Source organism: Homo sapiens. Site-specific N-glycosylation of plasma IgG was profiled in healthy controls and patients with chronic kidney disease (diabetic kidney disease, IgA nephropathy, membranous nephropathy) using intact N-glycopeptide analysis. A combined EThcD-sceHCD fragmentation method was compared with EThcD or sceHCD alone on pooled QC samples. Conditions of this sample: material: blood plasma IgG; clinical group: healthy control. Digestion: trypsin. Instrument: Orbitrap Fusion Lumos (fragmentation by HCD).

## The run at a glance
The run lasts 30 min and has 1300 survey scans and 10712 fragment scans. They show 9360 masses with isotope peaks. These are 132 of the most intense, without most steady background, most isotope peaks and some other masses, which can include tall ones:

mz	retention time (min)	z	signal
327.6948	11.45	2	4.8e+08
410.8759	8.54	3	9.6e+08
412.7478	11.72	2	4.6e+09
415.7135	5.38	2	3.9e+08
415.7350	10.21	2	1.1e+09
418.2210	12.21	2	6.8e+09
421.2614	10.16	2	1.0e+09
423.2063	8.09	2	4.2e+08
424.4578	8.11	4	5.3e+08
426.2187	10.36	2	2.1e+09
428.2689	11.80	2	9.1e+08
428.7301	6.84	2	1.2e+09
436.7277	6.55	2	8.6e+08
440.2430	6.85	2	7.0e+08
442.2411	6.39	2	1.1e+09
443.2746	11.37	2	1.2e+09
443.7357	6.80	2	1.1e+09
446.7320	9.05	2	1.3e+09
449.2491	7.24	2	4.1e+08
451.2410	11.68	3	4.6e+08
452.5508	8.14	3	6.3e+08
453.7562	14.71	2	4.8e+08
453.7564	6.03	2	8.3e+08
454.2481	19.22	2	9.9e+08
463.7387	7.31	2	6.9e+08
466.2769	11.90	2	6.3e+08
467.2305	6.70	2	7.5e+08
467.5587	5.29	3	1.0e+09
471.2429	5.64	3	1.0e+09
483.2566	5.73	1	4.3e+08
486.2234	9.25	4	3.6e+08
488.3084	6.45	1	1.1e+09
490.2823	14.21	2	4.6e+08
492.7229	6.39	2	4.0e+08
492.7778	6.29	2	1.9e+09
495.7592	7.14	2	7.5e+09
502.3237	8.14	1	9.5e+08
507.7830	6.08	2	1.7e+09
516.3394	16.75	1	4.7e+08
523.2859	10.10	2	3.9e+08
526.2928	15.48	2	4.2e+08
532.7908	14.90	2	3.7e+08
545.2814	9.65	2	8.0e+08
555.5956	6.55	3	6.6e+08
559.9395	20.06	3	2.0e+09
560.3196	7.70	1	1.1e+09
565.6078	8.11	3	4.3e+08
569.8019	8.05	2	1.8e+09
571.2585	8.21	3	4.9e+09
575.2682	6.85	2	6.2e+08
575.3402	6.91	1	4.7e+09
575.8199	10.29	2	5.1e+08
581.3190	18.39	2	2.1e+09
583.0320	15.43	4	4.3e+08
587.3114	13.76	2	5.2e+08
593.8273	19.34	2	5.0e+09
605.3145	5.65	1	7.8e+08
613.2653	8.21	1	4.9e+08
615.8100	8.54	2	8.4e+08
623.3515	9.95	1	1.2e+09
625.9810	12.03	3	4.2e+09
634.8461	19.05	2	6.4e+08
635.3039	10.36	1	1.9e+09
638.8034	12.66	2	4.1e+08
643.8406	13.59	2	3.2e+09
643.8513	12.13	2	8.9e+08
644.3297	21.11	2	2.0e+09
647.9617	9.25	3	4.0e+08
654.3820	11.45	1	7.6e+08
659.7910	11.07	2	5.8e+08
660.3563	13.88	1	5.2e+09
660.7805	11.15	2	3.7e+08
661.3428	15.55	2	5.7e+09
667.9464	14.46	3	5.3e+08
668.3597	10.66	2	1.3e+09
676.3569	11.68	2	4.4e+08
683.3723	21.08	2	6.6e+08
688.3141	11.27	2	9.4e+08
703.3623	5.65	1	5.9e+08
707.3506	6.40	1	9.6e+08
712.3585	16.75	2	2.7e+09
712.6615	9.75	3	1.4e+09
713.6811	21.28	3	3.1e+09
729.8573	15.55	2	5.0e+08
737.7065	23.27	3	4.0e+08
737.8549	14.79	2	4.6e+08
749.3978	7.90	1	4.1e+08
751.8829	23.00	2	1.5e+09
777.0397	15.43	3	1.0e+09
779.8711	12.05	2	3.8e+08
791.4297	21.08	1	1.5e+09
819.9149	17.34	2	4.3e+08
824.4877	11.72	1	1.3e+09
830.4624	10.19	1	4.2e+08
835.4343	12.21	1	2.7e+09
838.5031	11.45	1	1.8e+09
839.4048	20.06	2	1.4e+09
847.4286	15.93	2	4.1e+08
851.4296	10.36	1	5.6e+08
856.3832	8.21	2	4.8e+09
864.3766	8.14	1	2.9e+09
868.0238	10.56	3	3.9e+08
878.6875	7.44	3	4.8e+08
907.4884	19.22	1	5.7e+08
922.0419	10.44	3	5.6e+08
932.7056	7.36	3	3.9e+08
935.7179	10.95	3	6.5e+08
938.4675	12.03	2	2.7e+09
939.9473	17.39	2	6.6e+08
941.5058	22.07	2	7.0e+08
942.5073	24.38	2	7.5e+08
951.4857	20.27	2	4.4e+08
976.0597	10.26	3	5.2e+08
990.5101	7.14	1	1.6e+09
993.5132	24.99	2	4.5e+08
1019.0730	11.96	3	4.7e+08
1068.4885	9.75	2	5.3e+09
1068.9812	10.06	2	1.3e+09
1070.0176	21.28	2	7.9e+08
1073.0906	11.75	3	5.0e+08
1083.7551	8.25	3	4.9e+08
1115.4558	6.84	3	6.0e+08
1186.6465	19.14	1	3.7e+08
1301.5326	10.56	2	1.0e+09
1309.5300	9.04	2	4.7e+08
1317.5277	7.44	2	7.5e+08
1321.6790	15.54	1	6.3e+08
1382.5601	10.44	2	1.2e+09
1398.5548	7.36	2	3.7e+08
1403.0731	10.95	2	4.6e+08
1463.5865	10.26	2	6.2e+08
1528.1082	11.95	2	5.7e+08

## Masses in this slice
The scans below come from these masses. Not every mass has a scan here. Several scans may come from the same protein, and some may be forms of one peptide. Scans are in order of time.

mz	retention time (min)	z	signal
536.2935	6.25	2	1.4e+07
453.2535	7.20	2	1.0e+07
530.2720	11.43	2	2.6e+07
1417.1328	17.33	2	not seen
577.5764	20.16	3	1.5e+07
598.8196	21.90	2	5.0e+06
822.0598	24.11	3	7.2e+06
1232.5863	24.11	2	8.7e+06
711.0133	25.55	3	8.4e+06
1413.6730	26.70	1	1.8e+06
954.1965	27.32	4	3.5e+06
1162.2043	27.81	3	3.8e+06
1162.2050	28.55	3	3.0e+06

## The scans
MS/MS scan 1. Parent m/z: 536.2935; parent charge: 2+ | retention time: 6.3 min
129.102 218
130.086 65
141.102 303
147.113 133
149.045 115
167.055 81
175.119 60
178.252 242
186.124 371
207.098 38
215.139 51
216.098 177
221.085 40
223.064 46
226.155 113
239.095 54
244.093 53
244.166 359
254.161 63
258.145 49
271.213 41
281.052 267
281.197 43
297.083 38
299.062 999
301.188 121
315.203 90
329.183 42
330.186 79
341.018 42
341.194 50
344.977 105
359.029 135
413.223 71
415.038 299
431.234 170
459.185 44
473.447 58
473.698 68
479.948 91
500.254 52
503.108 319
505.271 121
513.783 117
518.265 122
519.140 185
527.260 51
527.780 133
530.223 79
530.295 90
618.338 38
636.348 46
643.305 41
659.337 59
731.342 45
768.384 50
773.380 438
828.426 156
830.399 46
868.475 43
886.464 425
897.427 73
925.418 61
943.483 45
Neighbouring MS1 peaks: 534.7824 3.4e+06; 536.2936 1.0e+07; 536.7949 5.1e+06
Ranking:
1) KGIENSQAPK | secure, 99%
Protein: Inhibitor of Bruton tyrosine kinase (IBTK, Q9P2D0)
Marked peaks: 129.10 y1-H2O, 130.09 y1-NH3, 147.11 y1, 186.12 b2, 226.16 y2-H2O, 244.17 y2, 271.21 a3, 281.20 b3-H2O, 315.20 y3, 459.19 int(ENSQ), 527.78 precursor-NH3(2+), 530.30 y5, 773.38 y7, 828.43 b8, 886.46 y8, 943.48 y9

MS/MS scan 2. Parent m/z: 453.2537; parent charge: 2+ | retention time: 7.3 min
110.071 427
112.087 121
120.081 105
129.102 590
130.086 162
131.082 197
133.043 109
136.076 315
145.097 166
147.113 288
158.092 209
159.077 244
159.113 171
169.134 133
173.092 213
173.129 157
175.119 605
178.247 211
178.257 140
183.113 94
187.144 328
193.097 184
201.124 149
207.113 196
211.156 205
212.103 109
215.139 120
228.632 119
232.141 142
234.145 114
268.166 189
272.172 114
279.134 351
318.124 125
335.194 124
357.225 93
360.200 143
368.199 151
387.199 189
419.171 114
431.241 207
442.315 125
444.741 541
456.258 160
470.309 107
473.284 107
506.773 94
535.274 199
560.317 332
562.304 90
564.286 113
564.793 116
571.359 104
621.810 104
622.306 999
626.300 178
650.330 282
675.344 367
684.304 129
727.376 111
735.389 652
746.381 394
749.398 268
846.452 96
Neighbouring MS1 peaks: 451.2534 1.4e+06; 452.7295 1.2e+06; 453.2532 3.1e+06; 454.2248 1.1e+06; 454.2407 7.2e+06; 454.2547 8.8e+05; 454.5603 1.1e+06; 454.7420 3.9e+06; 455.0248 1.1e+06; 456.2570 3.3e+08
Ranking:
1) RVTITC[Carbamidomethyl]R | secure, 99%
Protein: Immunoglobulin kappa light chain (P0DOX7) (or a close relative)
Marked peaks: 112.09 imm(R-NH3), 133.04 imm(C(cam)), 158.09 y1-NH3, 175.12 y1, 318.12 y2-NH3, 357.23 b3, 419.17 y3-NH3, 442.32 a4, 444.74 precursor-NH3(2+), 470.31 b4, 571.36 b5, 650.33 y5, 749.40 y6

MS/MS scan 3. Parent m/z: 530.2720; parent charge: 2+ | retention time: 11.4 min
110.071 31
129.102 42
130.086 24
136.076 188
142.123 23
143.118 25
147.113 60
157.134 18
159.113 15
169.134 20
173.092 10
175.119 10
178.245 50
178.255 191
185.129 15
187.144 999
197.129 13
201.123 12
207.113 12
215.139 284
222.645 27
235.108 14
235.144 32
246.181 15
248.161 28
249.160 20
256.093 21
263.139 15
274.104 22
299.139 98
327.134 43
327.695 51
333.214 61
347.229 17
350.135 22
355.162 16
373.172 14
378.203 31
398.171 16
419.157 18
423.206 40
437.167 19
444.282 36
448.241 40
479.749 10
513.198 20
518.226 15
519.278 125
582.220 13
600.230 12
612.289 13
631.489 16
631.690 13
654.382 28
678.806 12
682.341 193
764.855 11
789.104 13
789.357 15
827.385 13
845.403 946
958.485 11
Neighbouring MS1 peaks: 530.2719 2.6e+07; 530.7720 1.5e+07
Ranking:
1) TIYYADSVK | secure, 99%
Protein: Immunoglobulin heavy variable 3-48 (IGHV3-48, P01763)
Marked peaks: 129.10 y1-H2O, 130.09 y1-NH3, 136.08 imm(Y), 147.11 y1, 187.14 a2, 197.13 b2-H2O, 207.11 int(YA-CO), 215.14 b2, 235.11 int(YA), 246.18 y2, 256.09 int(ADS-H2O), 274.10 int(ADS), 299.14 int(YY-CO), 327.13 int(YY), 333.21 y3, 350.14 int(YAD), 373.17 int(ADSV), 378.20 b3, 398.17 int(YYA), 423.21 y7(2+), 437.17 int(YADS), 448.24 y4, 479.75 y8(2+), 513.20 int(YYAD), 519.28 y5, 682.34 y6, 845.40 y7, 958.49 y8

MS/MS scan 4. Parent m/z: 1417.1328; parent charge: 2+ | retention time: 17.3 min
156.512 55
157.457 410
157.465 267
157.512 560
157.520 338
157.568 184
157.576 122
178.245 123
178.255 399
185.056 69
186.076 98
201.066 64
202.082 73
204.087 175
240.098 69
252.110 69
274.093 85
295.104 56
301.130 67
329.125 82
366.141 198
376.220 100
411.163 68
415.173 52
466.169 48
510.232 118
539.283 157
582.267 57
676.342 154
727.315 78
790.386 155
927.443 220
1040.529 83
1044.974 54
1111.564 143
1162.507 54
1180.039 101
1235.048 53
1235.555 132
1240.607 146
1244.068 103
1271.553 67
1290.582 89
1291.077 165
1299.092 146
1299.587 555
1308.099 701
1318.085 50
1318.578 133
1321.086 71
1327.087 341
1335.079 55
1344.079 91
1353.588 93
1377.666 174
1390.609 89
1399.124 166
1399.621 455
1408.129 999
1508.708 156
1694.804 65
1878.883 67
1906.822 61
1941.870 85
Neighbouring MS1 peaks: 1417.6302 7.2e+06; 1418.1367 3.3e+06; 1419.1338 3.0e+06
Ranking:
1) W[Dioxidation]QQGNVFSC[Carbamidomethyl]SVMHEALHNHYTQK | probable, 90%
Protein: Immunoglobulin gamma-1 heavy chain (P0DOX5) (or a close relative)
Marked peaks: 252.11 int(HN), 301.13 int(HY), 329.13 b2-H2O, 376.22 y3, 415.17 int(NHY), 539.28 y4, 676.34 y5, 727.32 b6-H2O, 790.39 y6, 927.44 y7, 1040.53 y8, 1044.97 y17(2+), 1111.56 y9, 1180.04 y20(2+), 1235.56 y21-NH3(2+), 1240.61 y10, 1244.07 y21(2+), 1299.09 y22-H2O(2+), 1299.59 y22-NH3(2+), 1308.10 y22(2+), 1335.08 b22-H2O(2+), 1344.08 b22(2+), 1377.67 y11, 1408.13 precursor-H2O(2+), 1508.71 y12, 1694.80 y14, 1906.82 b16, 1941.87 y16

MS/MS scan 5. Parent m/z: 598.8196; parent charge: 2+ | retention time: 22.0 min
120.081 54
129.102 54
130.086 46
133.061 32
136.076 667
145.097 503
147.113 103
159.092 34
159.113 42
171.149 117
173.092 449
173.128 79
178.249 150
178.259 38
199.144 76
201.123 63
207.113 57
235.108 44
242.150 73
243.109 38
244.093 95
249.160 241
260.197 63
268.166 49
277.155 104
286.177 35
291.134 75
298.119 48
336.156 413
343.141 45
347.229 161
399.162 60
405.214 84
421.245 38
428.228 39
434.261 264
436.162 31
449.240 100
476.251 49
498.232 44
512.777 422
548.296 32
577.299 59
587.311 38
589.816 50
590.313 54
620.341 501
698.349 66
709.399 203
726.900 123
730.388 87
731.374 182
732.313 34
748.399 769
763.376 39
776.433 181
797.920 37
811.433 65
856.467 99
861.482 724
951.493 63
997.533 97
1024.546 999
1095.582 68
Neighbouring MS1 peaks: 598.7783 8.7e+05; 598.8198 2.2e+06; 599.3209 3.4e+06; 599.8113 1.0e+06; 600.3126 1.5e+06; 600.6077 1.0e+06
Ranking:
1) TAYLQWSSLK | secure, 99%
Protein: Immunoglobulin heavy variable 5-51 (IGHV5-51, A0A0C4DH38) (or a close relative)
Marked peaks: 129.10 y1-H2O, 130.09 y1-NH3, 136.08 imm(Y), 145.10 a2, 147.11 y1, 159.09 imm(W), 173.09 b2, 173.13 int(SL-CO), 201.12 int(SL), 207.11 int(AY-CO), 235.11 int(AY), 242.15 int(LQ), 249.16 int(YL-CO), 260.20 y2, 277.16 int(YL), 336.16 b3, 347.23 y3, 405.21 int(YLQ), 421.25 a4, 428.23 int(LQW), 434.26 y4, 449.24 b4, 476.25 int(AYLQ), 512.78 y8(2+), 548.30 y9(2+), 577.30 b5, 589.82 precursor-H2O(2+), 590.31 precursor-H2O(2+) M+1, 620.34 y5, 730.39 y6-H2O, 731.37 y6-NH3, 748.40 y6, 763.38 b6, 861.48 y7, 1024.55 y8, 1095.58 y9

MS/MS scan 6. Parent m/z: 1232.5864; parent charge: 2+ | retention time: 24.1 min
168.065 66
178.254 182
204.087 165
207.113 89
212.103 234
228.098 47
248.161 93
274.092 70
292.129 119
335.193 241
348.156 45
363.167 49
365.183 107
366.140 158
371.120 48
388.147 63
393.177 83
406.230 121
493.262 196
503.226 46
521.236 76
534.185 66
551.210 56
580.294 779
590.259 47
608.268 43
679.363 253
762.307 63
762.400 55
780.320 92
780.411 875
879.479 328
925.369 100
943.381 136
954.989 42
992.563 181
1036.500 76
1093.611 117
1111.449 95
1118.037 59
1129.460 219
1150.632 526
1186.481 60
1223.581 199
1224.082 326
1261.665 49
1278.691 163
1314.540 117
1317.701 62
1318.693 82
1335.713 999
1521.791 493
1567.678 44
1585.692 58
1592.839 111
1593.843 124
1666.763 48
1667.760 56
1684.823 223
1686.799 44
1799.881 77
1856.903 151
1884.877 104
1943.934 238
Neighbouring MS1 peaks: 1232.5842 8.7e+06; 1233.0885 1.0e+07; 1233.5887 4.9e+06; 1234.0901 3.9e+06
Ranking:
1) DTAMFFAHWGQGTLVTVSSASTK, carrying a sodium ion in place of a proton (+21.982 Da) at an undetermined site | probable, 90%
Protein: Immunoglobulin gamma-1 heavy chain (P0DOX5)
Marked peaks: 248.16 y2, 335.19 y3, 406.23 y4, 493.26 y5, 580.29 y6, 679.36 y7, 762.40 y8-H2O, 780.41 y8, 879.48 y9, 925.37 b8-H2O, 943.38 b8, 992.56 y10, 1093.61 y11, 1111.45 b9-H2O, 1129.46 b9, 1150.63 y12, 1186.48 b10, 1223.58 precursor-H2O(2+), 1224.08 precursor-H2O(2+) M+1, 1261.67 y13-NH3, 1278.69 y13, 1314.54 b11, 1317.70 y14-H2O, 1318.69 y14-NH3, 1335.71 y14, 1521.79 y15, 1567.68 b14-H2O, 1585.69 b14, 1884.88 b17

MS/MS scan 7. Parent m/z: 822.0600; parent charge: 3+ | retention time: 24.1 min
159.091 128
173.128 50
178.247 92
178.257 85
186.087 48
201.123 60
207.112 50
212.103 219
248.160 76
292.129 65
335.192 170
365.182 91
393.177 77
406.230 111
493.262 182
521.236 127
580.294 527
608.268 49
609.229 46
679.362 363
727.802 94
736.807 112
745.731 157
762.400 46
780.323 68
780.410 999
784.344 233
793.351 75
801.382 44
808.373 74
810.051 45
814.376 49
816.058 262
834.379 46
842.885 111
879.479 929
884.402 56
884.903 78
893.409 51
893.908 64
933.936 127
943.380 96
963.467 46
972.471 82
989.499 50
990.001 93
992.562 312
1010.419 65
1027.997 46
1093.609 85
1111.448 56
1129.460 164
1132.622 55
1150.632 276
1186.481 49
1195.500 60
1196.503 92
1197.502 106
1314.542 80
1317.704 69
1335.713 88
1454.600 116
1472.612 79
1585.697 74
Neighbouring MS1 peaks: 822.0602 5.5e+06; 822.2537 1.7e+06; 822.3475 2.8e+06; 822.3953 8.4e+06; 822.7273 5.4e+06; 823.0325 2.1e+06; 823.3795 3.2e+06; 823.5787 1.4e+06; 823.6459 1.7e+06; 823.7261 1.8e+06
Same neutral mass as scan 6, at another charge and at about the same time. Recurring here: that scan's y6, y7, y8, y9, y10, y11, y12 and y14.
Ranking:
1) DTAMFFAHWGQGTLVTVSSASTK with a sodium ion in place of a proton (+21.982 Da) (unlocalised) | probable, 90%
Protein: Immunoglobulin gamma-1 heavy chain (P0DOX5)
Marked peaks: 159.09 imm(W), 173.13 int(VT-CO), 186.09 int(GQ), 201.12 int(VT), 248.16 y2, 335.19 y3, 406.23 y4, 493.26 y5, 580.29 y6, 679.36 y7, 727.80 b13-H2O(2+), 736.81 b13(2+), 762.40 y8-H2O, 780.41 y8, 784.34 b14-H2O(2+), 793.35 b14(2+), 816.06 precursor-H2O(3+), 834.38 b15-NH3(2+), 842.89 b15(2+), 879.48 y9, 884.40 b16-H2O(2+), 884.90 b16-NH3(2+), 893.41 b16(2+), 893.91 b16(2+) M+1, 933.94 b17-H2O(2+), 943.38 b8, 992.56 y10, 1093.61 y11, 1111.45 b9-H2O, 1129.46 b9, 1132.62 y12-H2O, 1150.63 y12, 1186.48 b10, 1314.54 b11, 1317.70 y14-H2O, 1335.71 y14, 1454.60 b13-H2O, 1472.61 b13, 1585.70 b14

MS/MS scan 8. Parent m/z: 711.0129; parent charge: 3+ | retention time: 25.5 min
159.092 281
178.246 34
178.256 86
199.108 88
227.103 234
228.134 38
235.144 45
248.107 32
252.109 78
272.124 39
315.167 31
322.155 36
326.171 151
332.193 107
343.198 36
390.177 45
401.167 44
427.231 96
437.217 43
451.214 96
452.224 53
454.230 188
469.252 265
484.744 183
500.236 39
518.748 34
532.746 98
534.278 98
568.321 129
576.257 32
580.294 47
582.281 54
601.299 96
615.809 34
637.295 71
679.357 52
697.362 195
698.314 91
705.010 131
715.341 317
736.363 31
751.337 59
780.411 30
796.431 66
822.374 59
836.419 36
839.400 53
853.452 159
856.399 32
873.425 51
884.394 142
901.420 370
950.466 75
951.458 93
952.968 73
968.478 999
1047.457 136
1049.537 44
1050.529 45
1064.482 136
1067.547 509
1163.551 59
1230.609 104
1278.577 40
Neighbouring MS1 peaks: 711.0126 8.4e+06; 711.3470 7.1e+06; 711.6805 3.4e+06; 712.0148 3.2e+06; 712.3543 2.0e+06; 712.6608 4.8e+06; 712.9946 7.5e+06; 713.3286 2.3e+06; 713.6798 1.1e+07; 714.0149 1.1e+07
Ranking:
1) PEVQFNWYVDGVEVHNAK | secure, 99%
Protein: Immunoglobulin heavy constant gamma 2 (IGHG2, P01859) (or a close relative)
Marked peaks: 159.09 imm(W), 199.11 a2, 227.10 b2, 228.13 int(VQ), 252.11 int(HN), 272.12 int(VDG), 315.17 y3-NH3, 326.17 b3, 332.19 y3, 390.18 int(QFN), 401.17 int(DGVE), 427.23 y8(2+), 452.22 y4-NH3, 454.23 b4, 469.25 y4, 484.74 y9(2+), 534.28 y10(2+), 568.32 y5, 576.26 int(QFNW), 601.30 b5, 615.81 y11(2+), 679.36 y6-H2O, 697.36 y6, 698.31 b6-NH3, 705.01 precursor-H2O(3+), 715.34 b6, 796.43 y7, 836.42 y8-NH3, 839.40 y14(2+), 853.45 y8, 873.43 a7, 884.39 b7-NH3, 901.42 b7, 950.47 y9-H2O, 951.46 y9-NH3, 952.97 y16(2+), 968.48 y9, 1047.46 b8-NH3, 1049.54 y10-H2O, 1050.53 y10-NH3, 1064.48 b8, 1067.55 y10, 1163.55 b9, 1230.61 y11, 1278.58 b10

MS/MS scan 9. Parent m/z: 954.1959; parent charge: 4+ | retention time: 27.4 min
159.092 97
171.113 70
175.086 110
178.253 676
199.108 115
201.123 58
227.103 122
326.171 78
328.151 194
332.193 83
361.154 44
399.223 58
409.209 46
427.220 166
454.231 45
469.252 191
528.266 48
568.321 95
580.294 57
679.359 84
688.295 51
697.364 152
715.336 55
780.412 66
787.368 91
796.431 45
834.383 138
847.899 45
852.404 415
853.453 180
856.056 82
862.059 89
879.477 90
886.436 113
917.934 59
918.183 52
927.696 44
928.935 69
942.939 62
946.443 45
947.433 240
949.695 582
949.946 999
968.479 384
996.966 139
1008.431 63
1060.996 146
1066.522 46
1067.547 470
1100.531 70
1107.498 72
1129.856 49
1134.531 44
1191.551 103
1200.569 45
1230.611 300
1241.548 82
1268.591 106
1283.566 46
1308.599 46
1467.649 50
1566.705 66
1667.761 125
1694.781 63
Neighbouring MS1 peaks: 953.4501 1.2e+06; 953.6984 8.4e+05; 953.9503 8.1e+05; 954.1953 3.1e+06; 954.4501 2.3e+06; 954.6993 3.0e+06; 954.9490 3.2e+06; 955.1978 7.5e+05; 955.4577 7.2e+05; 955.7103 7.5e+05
Compared with scan 8, the neutral mass is about 1682.74 Da heavier. The peaks in common include scan 8's y4, y5, y6, y7, y8, y9, y10 and y11.
Ranking:
1) TPEVTC[Carbamidomethyl]VVVDVSHEDPEVQFNW[Oxidation]YVDGVEVHNAK | probable, 90%
Protein: Immunoglobulin heavy constant gamma 2 (IGHG2, P01859)
Marked peaks: 159.09 imm(W), 171.11 a2, 199.11 b2, 201.12 y2-NH3, 227.10 int(PE), 326.17 int(PEV), 328.15 b3, 332.19 y3, 361.15 int(VTC[Carbamidomethyl]), 399.22 a4, 409.21 b4-H2O, 427.22 b4, 454.23 int(PEVQ), 469.25 y4, 528.27 b5, 568.32 y5, 679.36 y6-H2O, 688.30 b6, 697.36 y6, 787.37 b7, 796.43 y7, 834.38 b15(2+), 853.45 y8, 886.44 b8, 928.94 y32(4+), 947.43 b17(2+), 949.70 precursor-H2O(4+), 949.95 precursor-NH3(4+), 968.48 y9, 996.97 b18(2+), 1061.00 b19(2+), 1067.55 y10, 1100.53 b10, 1129.86 y29(3+), 1134.53 b20(2+), 1191.55 b21(2+), 1230.61 y11, 1667.76 b15

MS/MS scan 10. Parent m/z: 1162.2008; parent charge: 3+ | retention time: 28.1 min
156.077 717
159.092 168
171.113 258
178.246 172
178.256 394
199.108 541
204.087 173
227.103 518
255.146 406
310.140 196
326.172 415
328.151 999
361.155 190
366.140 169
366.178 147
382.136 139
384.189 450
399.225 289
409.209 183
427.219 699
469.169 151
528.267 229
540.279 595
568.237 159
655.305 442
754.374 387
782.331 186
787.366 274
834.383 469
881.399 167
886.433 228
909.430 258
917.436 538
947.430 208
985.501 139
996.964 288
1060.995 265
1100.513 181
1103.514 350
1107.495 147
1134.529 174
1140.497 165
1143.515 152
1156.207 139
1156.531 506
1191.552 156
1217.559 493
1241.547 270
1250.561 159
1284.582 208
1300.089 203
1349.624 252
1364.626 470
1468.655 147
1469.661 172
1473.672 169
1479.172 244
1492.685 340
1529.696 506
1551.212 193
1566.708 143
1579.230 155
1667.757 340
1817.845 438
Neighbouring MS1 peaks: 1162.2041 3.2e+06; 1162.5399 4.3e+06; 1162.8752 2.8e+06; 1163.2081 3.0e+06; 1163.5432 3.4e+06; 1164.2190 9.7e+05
Against scan 9, this peptide measures about 329.17 Da lighter. The peaks in common include scan 9's b8, b15, b15(2+), b17(2+), b18(2+), b19(2+), b20(2+) and b21(2+).
Ranking:
1) TPEVTC[Carbamidomethyl]VVVDVSHEDPEVQFNWYVDGVEVH | secure, 99%
Protein: Immunoglobulin heavy constant gamma 2 (IGHG2, P01859)
Marked peaks: 156.08 y1, 159.09 imm(W), 171.11 a2, 199.11 b2, 227.10 int(PE), 255.15 y2, 310.14 b3-H2O, 326.17 int(PEV), 328.15 b3, 361.16 int(VTC[Carbamidomethyl]), 366.18 y3-H2O, 382.14 int(HED), 384.19 y3, 399.23 a4, 409.21 b4-H2O, 427.22 b4, 469.17 int(SHED), 528.27 b5, 540.28 y5, 655.31 y6, 754.37 y7, 787.37 b7, 834.38 b15(2+), 886.43 b8, 909.43 y15(2+), 917.44 y8, 947.43 b17(2+), 985.50 b9, 996.96 b18(2+), 1061.00 b19(2+), 1103.51 y9, 1134.53 b20(2+), 1143.52 y19(2+), 1156.21 precursor-H2O(3+), 1156.53 precursor-NH3(3+), 1191.55 b21(2+), 1217.56 y10, 1241.55 y21-H2O(2+), 1250.56 y21(2+), 1284.58 b22(2+), 1300.09 y22(2+), 1349.62 y23(2+), 1364.63 y11, 1479.17 y25(2+), 1492.69 y12, 1529.70 y26(2+), 1551.21 b27(2+), 1579.23 y27(2+), 1667.76 b15, 1817.85 y15

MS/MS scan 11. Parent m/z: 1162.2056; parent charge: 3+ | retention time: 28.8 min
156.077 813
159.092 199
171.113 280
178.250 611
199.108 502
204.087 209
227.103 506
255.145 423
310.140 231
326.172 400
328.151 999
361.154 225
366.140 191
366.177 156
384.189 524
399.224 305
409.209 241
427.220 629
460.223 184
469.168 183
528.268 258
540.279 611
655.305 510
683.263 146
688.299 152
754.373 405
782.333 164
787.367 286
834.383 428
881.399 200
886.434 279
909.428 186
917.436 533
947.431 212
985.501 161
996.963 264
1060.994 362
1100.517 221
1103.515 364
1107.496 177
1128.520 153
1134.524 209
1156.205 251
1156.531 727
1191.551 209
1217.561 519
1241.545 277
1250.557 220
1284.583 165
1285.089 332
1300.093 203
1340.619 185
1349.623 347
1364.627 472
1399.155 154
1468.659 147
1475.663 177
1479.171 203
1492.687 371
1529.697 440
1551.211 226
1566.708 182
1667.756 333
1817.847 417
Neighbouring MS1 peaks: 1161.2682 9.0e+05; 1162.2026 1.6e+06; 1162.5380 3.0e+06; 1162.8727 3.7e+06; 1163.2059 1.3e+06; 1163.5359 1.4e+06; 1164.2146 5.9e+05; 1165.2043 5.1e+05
Same precursor as scan 10. Recurring here: scan 10's y12, y15, y15(2+), y21(2+), y22(2+), y23(2+), y25(2+) and y26(2+).
Ranking:
1) TPEVTC[Carbamidomethyl]VVVDVSHEDPEVQFNWYVDGVEVH | secure, 99%
Protein: Immunoglobulin heavy constant gamma 2 (IGHG2, P01859)
Marked peaks: 156.08 y1, 159.09 imm(W), 171.11 a2, 199.11 b2, 227.10 int(PE), 255.15 y2, 310.14 b3-H2O, 326.17 int(PEV), 328.15 b3, 361.15 int(VTC[Carbamidomethyl]), 366.18 y3-H2O, 384.19 y3, 399.22 a4, 409.21 b4-H2O, 427.22 b4, 460.22 int(VTC[Carbamidomethyl]V), 469.17 int(SHED), 528.27 b5, 540.28 y5, 655.31 y6, 688.30 b6, 754.37 y7, 787.37 b7, 834.38 b15(2+), 886.43 b8, 909.43 y15(2+), 917.44 y8, 947.43 b17(2+), 985.50 b9, 996.96 b18(2+), 1060.99 b19(2+), 1103.52 y9, 1128.52 y29(3+), 1134.52 b20(2+), 1156.21 precursor-H2O(3+), 1156.53 precursor-NH3(3+), 1191.55 b21(2+), 1217.56 y10, 1241.55 y21-H2O(2+), 1250.56 y21(2+), 1284.58 b22(2+), 1285.09 b22(2+) M+1, 1300.09 y22(2+), 1340.62 y23-H2O(2+), 1349.62 y23(2+), 1364.63 y11, 1399.16 y24(2+), 1475.66 y12-NH3, 1479.17 y25(2+), 1492.69 y12, 1529.70 y26(2+), 1551.21 b27(2+), 1667.76 b15, 1817.85 y15

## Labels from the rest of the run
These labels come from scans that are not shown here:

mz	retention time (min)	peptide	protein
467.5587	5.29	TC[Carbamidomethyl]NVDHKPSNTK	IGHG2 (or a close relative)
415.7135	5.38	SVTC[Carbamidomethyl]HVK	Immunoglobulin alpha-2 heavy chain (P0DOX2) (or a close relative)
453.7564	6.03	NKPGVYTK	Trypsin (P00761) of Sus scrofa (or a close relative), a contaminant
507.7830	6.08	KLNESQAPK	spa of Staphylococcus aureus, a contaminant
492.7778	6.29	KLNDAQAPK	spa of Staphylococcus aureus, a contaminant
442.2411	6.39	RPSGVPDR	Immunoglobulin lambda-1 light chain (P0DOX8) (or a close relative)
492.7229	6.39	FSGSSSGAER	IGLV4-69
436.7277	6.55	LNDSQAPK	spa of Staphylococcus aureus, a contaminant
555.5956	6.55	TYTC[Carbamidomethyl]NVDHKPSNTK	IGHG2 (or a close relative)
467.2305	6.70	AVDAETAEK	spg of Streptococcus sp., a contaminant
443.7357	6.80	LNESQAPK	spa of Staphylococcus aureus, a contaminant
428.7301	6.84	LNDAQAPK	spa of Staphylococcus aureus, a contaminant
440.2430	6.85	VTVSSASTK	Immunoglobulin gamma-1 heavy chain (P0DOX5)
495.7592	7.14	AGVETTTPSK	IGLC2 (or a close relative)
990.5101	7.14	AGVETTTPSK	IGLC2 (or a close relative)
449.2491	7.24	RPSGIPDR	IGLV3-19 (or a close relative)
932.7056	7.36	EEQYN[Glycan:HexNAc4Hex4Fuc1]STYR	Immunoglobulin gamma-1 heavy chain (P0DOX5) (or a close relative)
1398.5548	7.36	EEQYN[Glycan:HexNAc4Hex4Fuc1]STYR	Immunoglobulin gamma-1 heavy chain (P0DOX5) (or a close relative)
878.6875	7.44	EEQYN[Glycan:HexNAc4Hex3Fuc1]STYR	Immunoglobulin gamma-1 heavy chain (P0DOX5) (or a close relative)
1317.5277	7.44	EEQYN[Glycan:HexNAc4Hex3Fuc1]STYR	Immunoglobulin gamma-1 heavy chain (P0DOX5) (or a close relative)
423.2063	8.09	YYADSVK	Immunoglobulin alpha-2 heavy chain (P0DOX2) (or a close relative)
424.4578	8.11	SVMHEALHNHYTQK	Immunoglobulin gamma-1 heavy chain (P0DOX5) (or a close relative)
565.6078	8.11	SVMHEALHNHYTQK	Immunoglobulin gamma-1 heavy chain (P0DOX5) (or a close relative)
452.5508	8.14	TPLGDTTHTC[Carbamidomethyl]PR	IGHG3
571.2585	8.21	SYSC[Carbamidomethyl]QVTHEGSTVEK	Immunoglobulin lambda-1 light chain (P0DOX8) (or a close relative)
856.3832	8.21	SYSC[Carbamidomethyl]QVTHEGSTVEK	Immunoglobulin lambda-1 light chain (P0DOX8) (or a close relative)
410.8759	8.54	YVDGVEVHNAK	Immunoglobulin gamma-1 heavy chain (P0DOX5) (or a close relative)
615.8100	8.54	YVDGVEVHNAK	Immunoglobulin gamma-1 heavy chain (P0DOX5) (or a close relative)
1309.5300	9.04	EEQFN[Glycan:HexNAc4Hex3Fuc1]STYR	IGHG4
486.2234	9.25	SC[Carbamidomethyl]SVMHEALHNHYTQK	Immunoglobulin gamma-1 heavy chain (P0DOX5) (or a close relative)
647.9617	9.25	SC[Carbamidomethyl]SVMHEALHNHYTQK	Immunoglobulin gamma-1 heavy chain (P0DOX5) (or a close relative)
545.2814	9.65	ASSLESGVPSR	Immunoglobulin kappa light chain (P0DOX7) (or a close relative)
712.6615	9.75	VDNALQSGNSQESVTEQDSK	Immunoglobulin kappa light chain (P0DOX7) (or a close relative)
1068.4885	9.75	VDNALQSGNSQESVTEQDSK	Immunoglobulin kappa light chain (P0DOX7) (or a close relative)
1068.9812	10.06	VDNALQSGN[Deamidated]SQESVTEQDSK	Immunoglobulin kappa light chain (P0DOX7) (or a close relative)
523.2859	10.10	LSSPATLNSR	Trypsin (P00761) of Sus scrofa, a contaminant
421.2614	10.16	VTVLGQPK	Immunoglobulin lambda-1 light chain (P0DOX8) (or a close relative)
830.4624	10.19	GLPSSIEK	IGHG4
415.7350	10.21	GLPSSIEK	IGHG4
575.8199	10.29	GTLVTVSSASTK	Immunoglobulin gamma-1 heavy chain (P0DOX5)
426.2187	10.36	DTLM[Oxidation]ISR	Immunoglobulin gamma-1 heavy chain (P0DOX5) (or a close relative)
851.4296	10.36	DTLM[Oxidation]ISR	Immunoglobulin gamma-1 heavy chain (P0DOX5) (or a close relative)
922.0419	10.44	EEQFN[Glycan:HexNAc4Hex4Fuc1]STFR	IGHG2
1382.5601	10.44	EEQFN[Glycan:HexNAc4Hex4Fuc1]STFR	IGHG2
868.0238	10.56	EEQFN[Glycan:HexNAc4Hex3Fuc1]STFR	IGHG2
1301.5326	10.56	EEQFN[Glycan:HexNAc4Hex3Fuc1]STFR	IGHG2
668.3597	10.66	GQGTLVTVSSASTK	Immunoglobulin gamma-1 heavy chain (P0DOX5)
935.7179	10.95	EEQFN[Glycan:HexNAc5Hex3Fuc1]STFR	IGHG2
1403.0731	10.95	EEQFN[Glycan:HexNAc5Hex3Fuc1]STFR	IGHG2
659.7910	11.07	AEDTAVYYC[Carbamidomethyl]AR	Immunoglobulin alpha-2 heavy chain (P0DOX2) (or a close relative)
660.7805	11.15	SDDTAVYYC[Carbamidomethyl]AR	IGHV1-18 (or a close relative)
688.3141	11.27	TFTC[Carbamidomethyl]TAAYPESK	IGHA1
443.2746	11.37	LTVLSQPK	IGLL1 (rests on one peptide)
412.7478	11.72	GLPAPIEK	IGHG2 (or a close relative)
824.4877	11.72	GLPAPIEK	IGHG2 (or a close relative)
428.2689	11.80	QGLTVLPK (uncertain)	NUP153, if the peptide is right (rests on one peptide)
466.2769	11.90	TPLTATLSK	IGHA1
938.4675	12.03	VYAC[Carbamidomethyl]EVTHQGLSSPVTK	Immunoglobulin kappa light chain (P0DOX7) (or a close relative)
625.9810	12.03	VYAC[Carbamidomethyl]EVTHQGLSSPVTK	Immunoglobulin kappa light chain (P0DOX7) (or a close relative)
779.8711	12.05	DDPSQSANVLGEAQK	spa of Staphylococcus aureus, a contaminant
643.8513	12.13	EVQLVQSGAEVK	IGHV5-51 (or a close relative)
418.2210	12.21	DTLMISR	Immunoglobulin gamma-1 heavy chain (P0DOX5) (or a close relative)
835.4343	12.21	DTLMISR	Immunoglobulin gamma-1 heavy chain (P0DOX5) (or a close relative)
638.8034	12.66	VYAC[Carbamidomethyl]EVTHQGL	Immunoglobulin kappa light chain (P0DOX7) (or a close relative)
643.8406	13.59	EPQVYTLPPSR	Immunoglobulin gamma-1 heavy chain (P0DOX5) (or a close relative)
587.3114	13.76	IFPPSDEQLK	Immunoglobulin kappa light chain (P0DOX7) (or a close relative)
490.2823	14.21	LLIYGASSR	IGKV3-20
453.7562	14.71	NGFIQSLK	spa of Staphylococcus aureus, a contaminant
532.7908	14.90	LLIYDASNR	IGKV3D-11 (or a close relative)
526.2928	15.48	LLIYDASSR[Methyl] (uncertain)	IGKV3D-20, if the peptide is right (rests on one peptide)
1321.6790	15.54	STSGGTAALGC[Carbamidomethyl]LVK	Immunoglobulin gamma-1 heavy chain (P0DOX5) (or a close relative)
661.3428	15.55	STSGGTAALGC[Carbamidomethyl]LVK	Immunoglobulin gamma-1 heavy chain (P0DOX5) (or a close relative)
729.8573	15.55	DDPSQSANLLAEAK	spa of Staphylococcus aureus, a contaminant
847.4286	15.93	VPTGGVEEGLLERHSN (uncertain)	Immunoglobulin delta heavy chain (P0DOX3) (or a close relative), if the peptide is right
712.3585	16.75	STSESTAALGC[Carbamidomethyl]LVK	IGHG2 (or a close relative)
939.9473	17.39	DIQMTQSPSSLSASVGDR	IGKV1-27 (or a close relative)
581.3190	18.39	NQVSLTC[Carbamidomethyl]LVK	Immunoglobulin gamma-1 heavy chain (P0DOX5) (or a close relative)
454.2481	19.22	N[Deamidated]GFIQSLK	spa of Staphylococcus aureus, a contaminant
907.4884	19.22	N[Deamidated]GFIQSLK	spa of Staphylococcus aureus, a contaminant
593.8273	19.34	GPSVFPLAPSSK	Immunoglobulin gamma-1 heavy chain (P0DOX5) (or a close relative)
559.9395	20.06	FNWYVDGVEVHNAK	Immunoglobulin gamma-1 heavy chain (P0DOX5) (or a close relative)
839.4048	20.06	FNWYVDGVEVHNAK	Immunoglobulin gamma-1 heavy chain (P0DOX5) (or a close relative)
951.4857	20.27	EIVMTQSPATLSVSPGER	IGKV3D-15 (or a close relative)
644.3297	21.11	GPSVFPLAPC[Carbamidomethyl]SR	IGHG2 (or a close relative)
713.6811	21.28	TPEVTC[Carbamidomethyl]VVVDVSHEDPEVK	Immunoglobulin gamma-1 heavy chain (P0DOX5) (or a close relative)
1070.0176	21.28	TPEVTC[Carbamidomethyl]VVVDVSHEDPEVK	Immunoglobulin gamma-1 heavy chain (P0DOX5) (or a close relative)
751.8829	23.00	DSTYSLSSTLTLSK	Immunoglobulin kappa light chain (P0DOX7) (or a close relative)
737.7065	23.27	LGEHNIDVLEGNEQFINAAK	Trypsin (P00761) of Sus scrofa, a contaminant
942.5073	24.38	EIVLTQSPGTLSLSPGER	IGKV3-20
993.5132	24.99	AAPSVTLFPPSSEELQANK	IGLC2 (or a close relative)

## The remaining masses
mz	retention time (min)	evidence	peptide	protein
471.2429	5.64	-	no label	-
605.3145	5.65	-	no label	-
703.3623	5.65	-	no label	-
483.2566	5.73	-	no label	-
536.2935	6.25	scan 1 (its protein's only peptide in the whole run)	KGIENSQAPK	IBTK (rests on one peptide)
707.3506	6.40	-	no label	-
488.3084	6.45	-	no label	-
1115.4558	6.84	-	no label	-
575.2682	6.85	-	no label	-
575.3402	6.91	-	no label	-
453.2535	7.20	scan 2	RVTITC[Carbamidomethyl]R	Immunoglobulin kappa light chain (P0DOX7) (or a close relative)
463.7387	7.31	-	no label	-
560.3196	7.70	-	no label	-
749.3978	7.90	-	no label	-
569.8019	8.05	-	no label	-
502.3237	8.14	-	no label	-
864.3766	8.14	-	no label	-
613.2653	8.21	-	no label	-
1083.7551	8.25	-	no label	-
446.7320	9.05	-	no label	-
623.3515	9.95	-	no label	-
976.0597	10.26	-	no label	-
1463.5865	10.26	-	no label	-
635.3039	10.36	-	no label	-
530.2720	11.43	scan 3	TIYYADSVK	IGHV3-48
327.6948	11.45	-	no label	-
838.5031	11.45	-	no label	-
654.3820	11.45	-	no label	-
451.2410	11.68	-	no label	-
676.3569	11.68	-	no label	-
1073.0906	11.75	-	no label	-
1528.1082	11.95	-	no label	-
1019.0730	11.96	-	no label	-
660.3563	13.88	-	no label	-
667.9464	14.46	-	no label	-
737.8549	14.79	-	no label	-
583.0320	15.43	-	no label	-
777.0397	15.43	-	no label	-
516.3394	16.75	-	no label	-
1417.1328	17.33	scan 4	W[Dioxidation]QQGNVFSC[Carbamidomethyl]SVMHEALHNHYTQK	Immunoglobulin gamma-1 heavy chain (P0DOX5) (or a close relative)
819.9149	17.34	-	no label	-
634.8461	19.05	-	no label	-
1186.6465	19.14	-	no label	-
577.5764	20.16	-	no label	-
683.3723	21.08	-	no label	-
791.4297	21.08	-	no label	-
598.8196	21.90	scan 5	TAYLQWSSLK	IGHV5-51 (or a close relative)
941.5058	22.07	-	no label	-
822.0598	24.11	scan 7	DTAMFFAHWGQGTLVTVSSASTK + a sodium ion in place of a proton (+21.982 Da) (site open)	Immunoglobulin gamma-1 heavy chain (P0DOX5)
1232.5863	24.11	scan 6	DTAMFFAHWGQGTLVTVSSASTK with a sodium ion in place of a proton (+21.982 Da); the site is not settled	Immunoglobulin gamma-1 heavy chain (P0DOX5)
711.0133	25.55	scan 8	PEVQFNWYVDGVEVHNAK	IGHG2 (or a close relative)
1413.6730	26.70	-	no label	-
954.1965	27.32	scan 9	TPEVTC[Carbamidomethyl]VVVDVSHEDPEVQFNW[Oxidation]YVDGVEVHNAK	IGHG2
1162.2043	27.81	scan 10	TPEVTC[Carbamidomethyl]VVVDVSHEDPEVQFNWYVDGVEVH	IGHG2
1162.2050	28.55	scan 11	TPEVTC[Carbamidomethyl]VVVDVSHEDPEVQFNWYVDGVEVH	IGHG2

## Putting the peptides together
- Scans 4, 6 and 7: 2 peptides of Immunoglobulin gamma-1 heavy chain (P0DOX5). These scans cover residues 101-123 and 419-441 of its 449 residues. 1 of the peptides could also come from a close relative.
- Scans 8, 9, 10 and 11: 3 peptides of Immunoglobulin heavy constant gamma 2 (IGHG2, P01859). These scans cover residues 135-167 of its 395 residues. 1 of the peptides could also come from a close relative.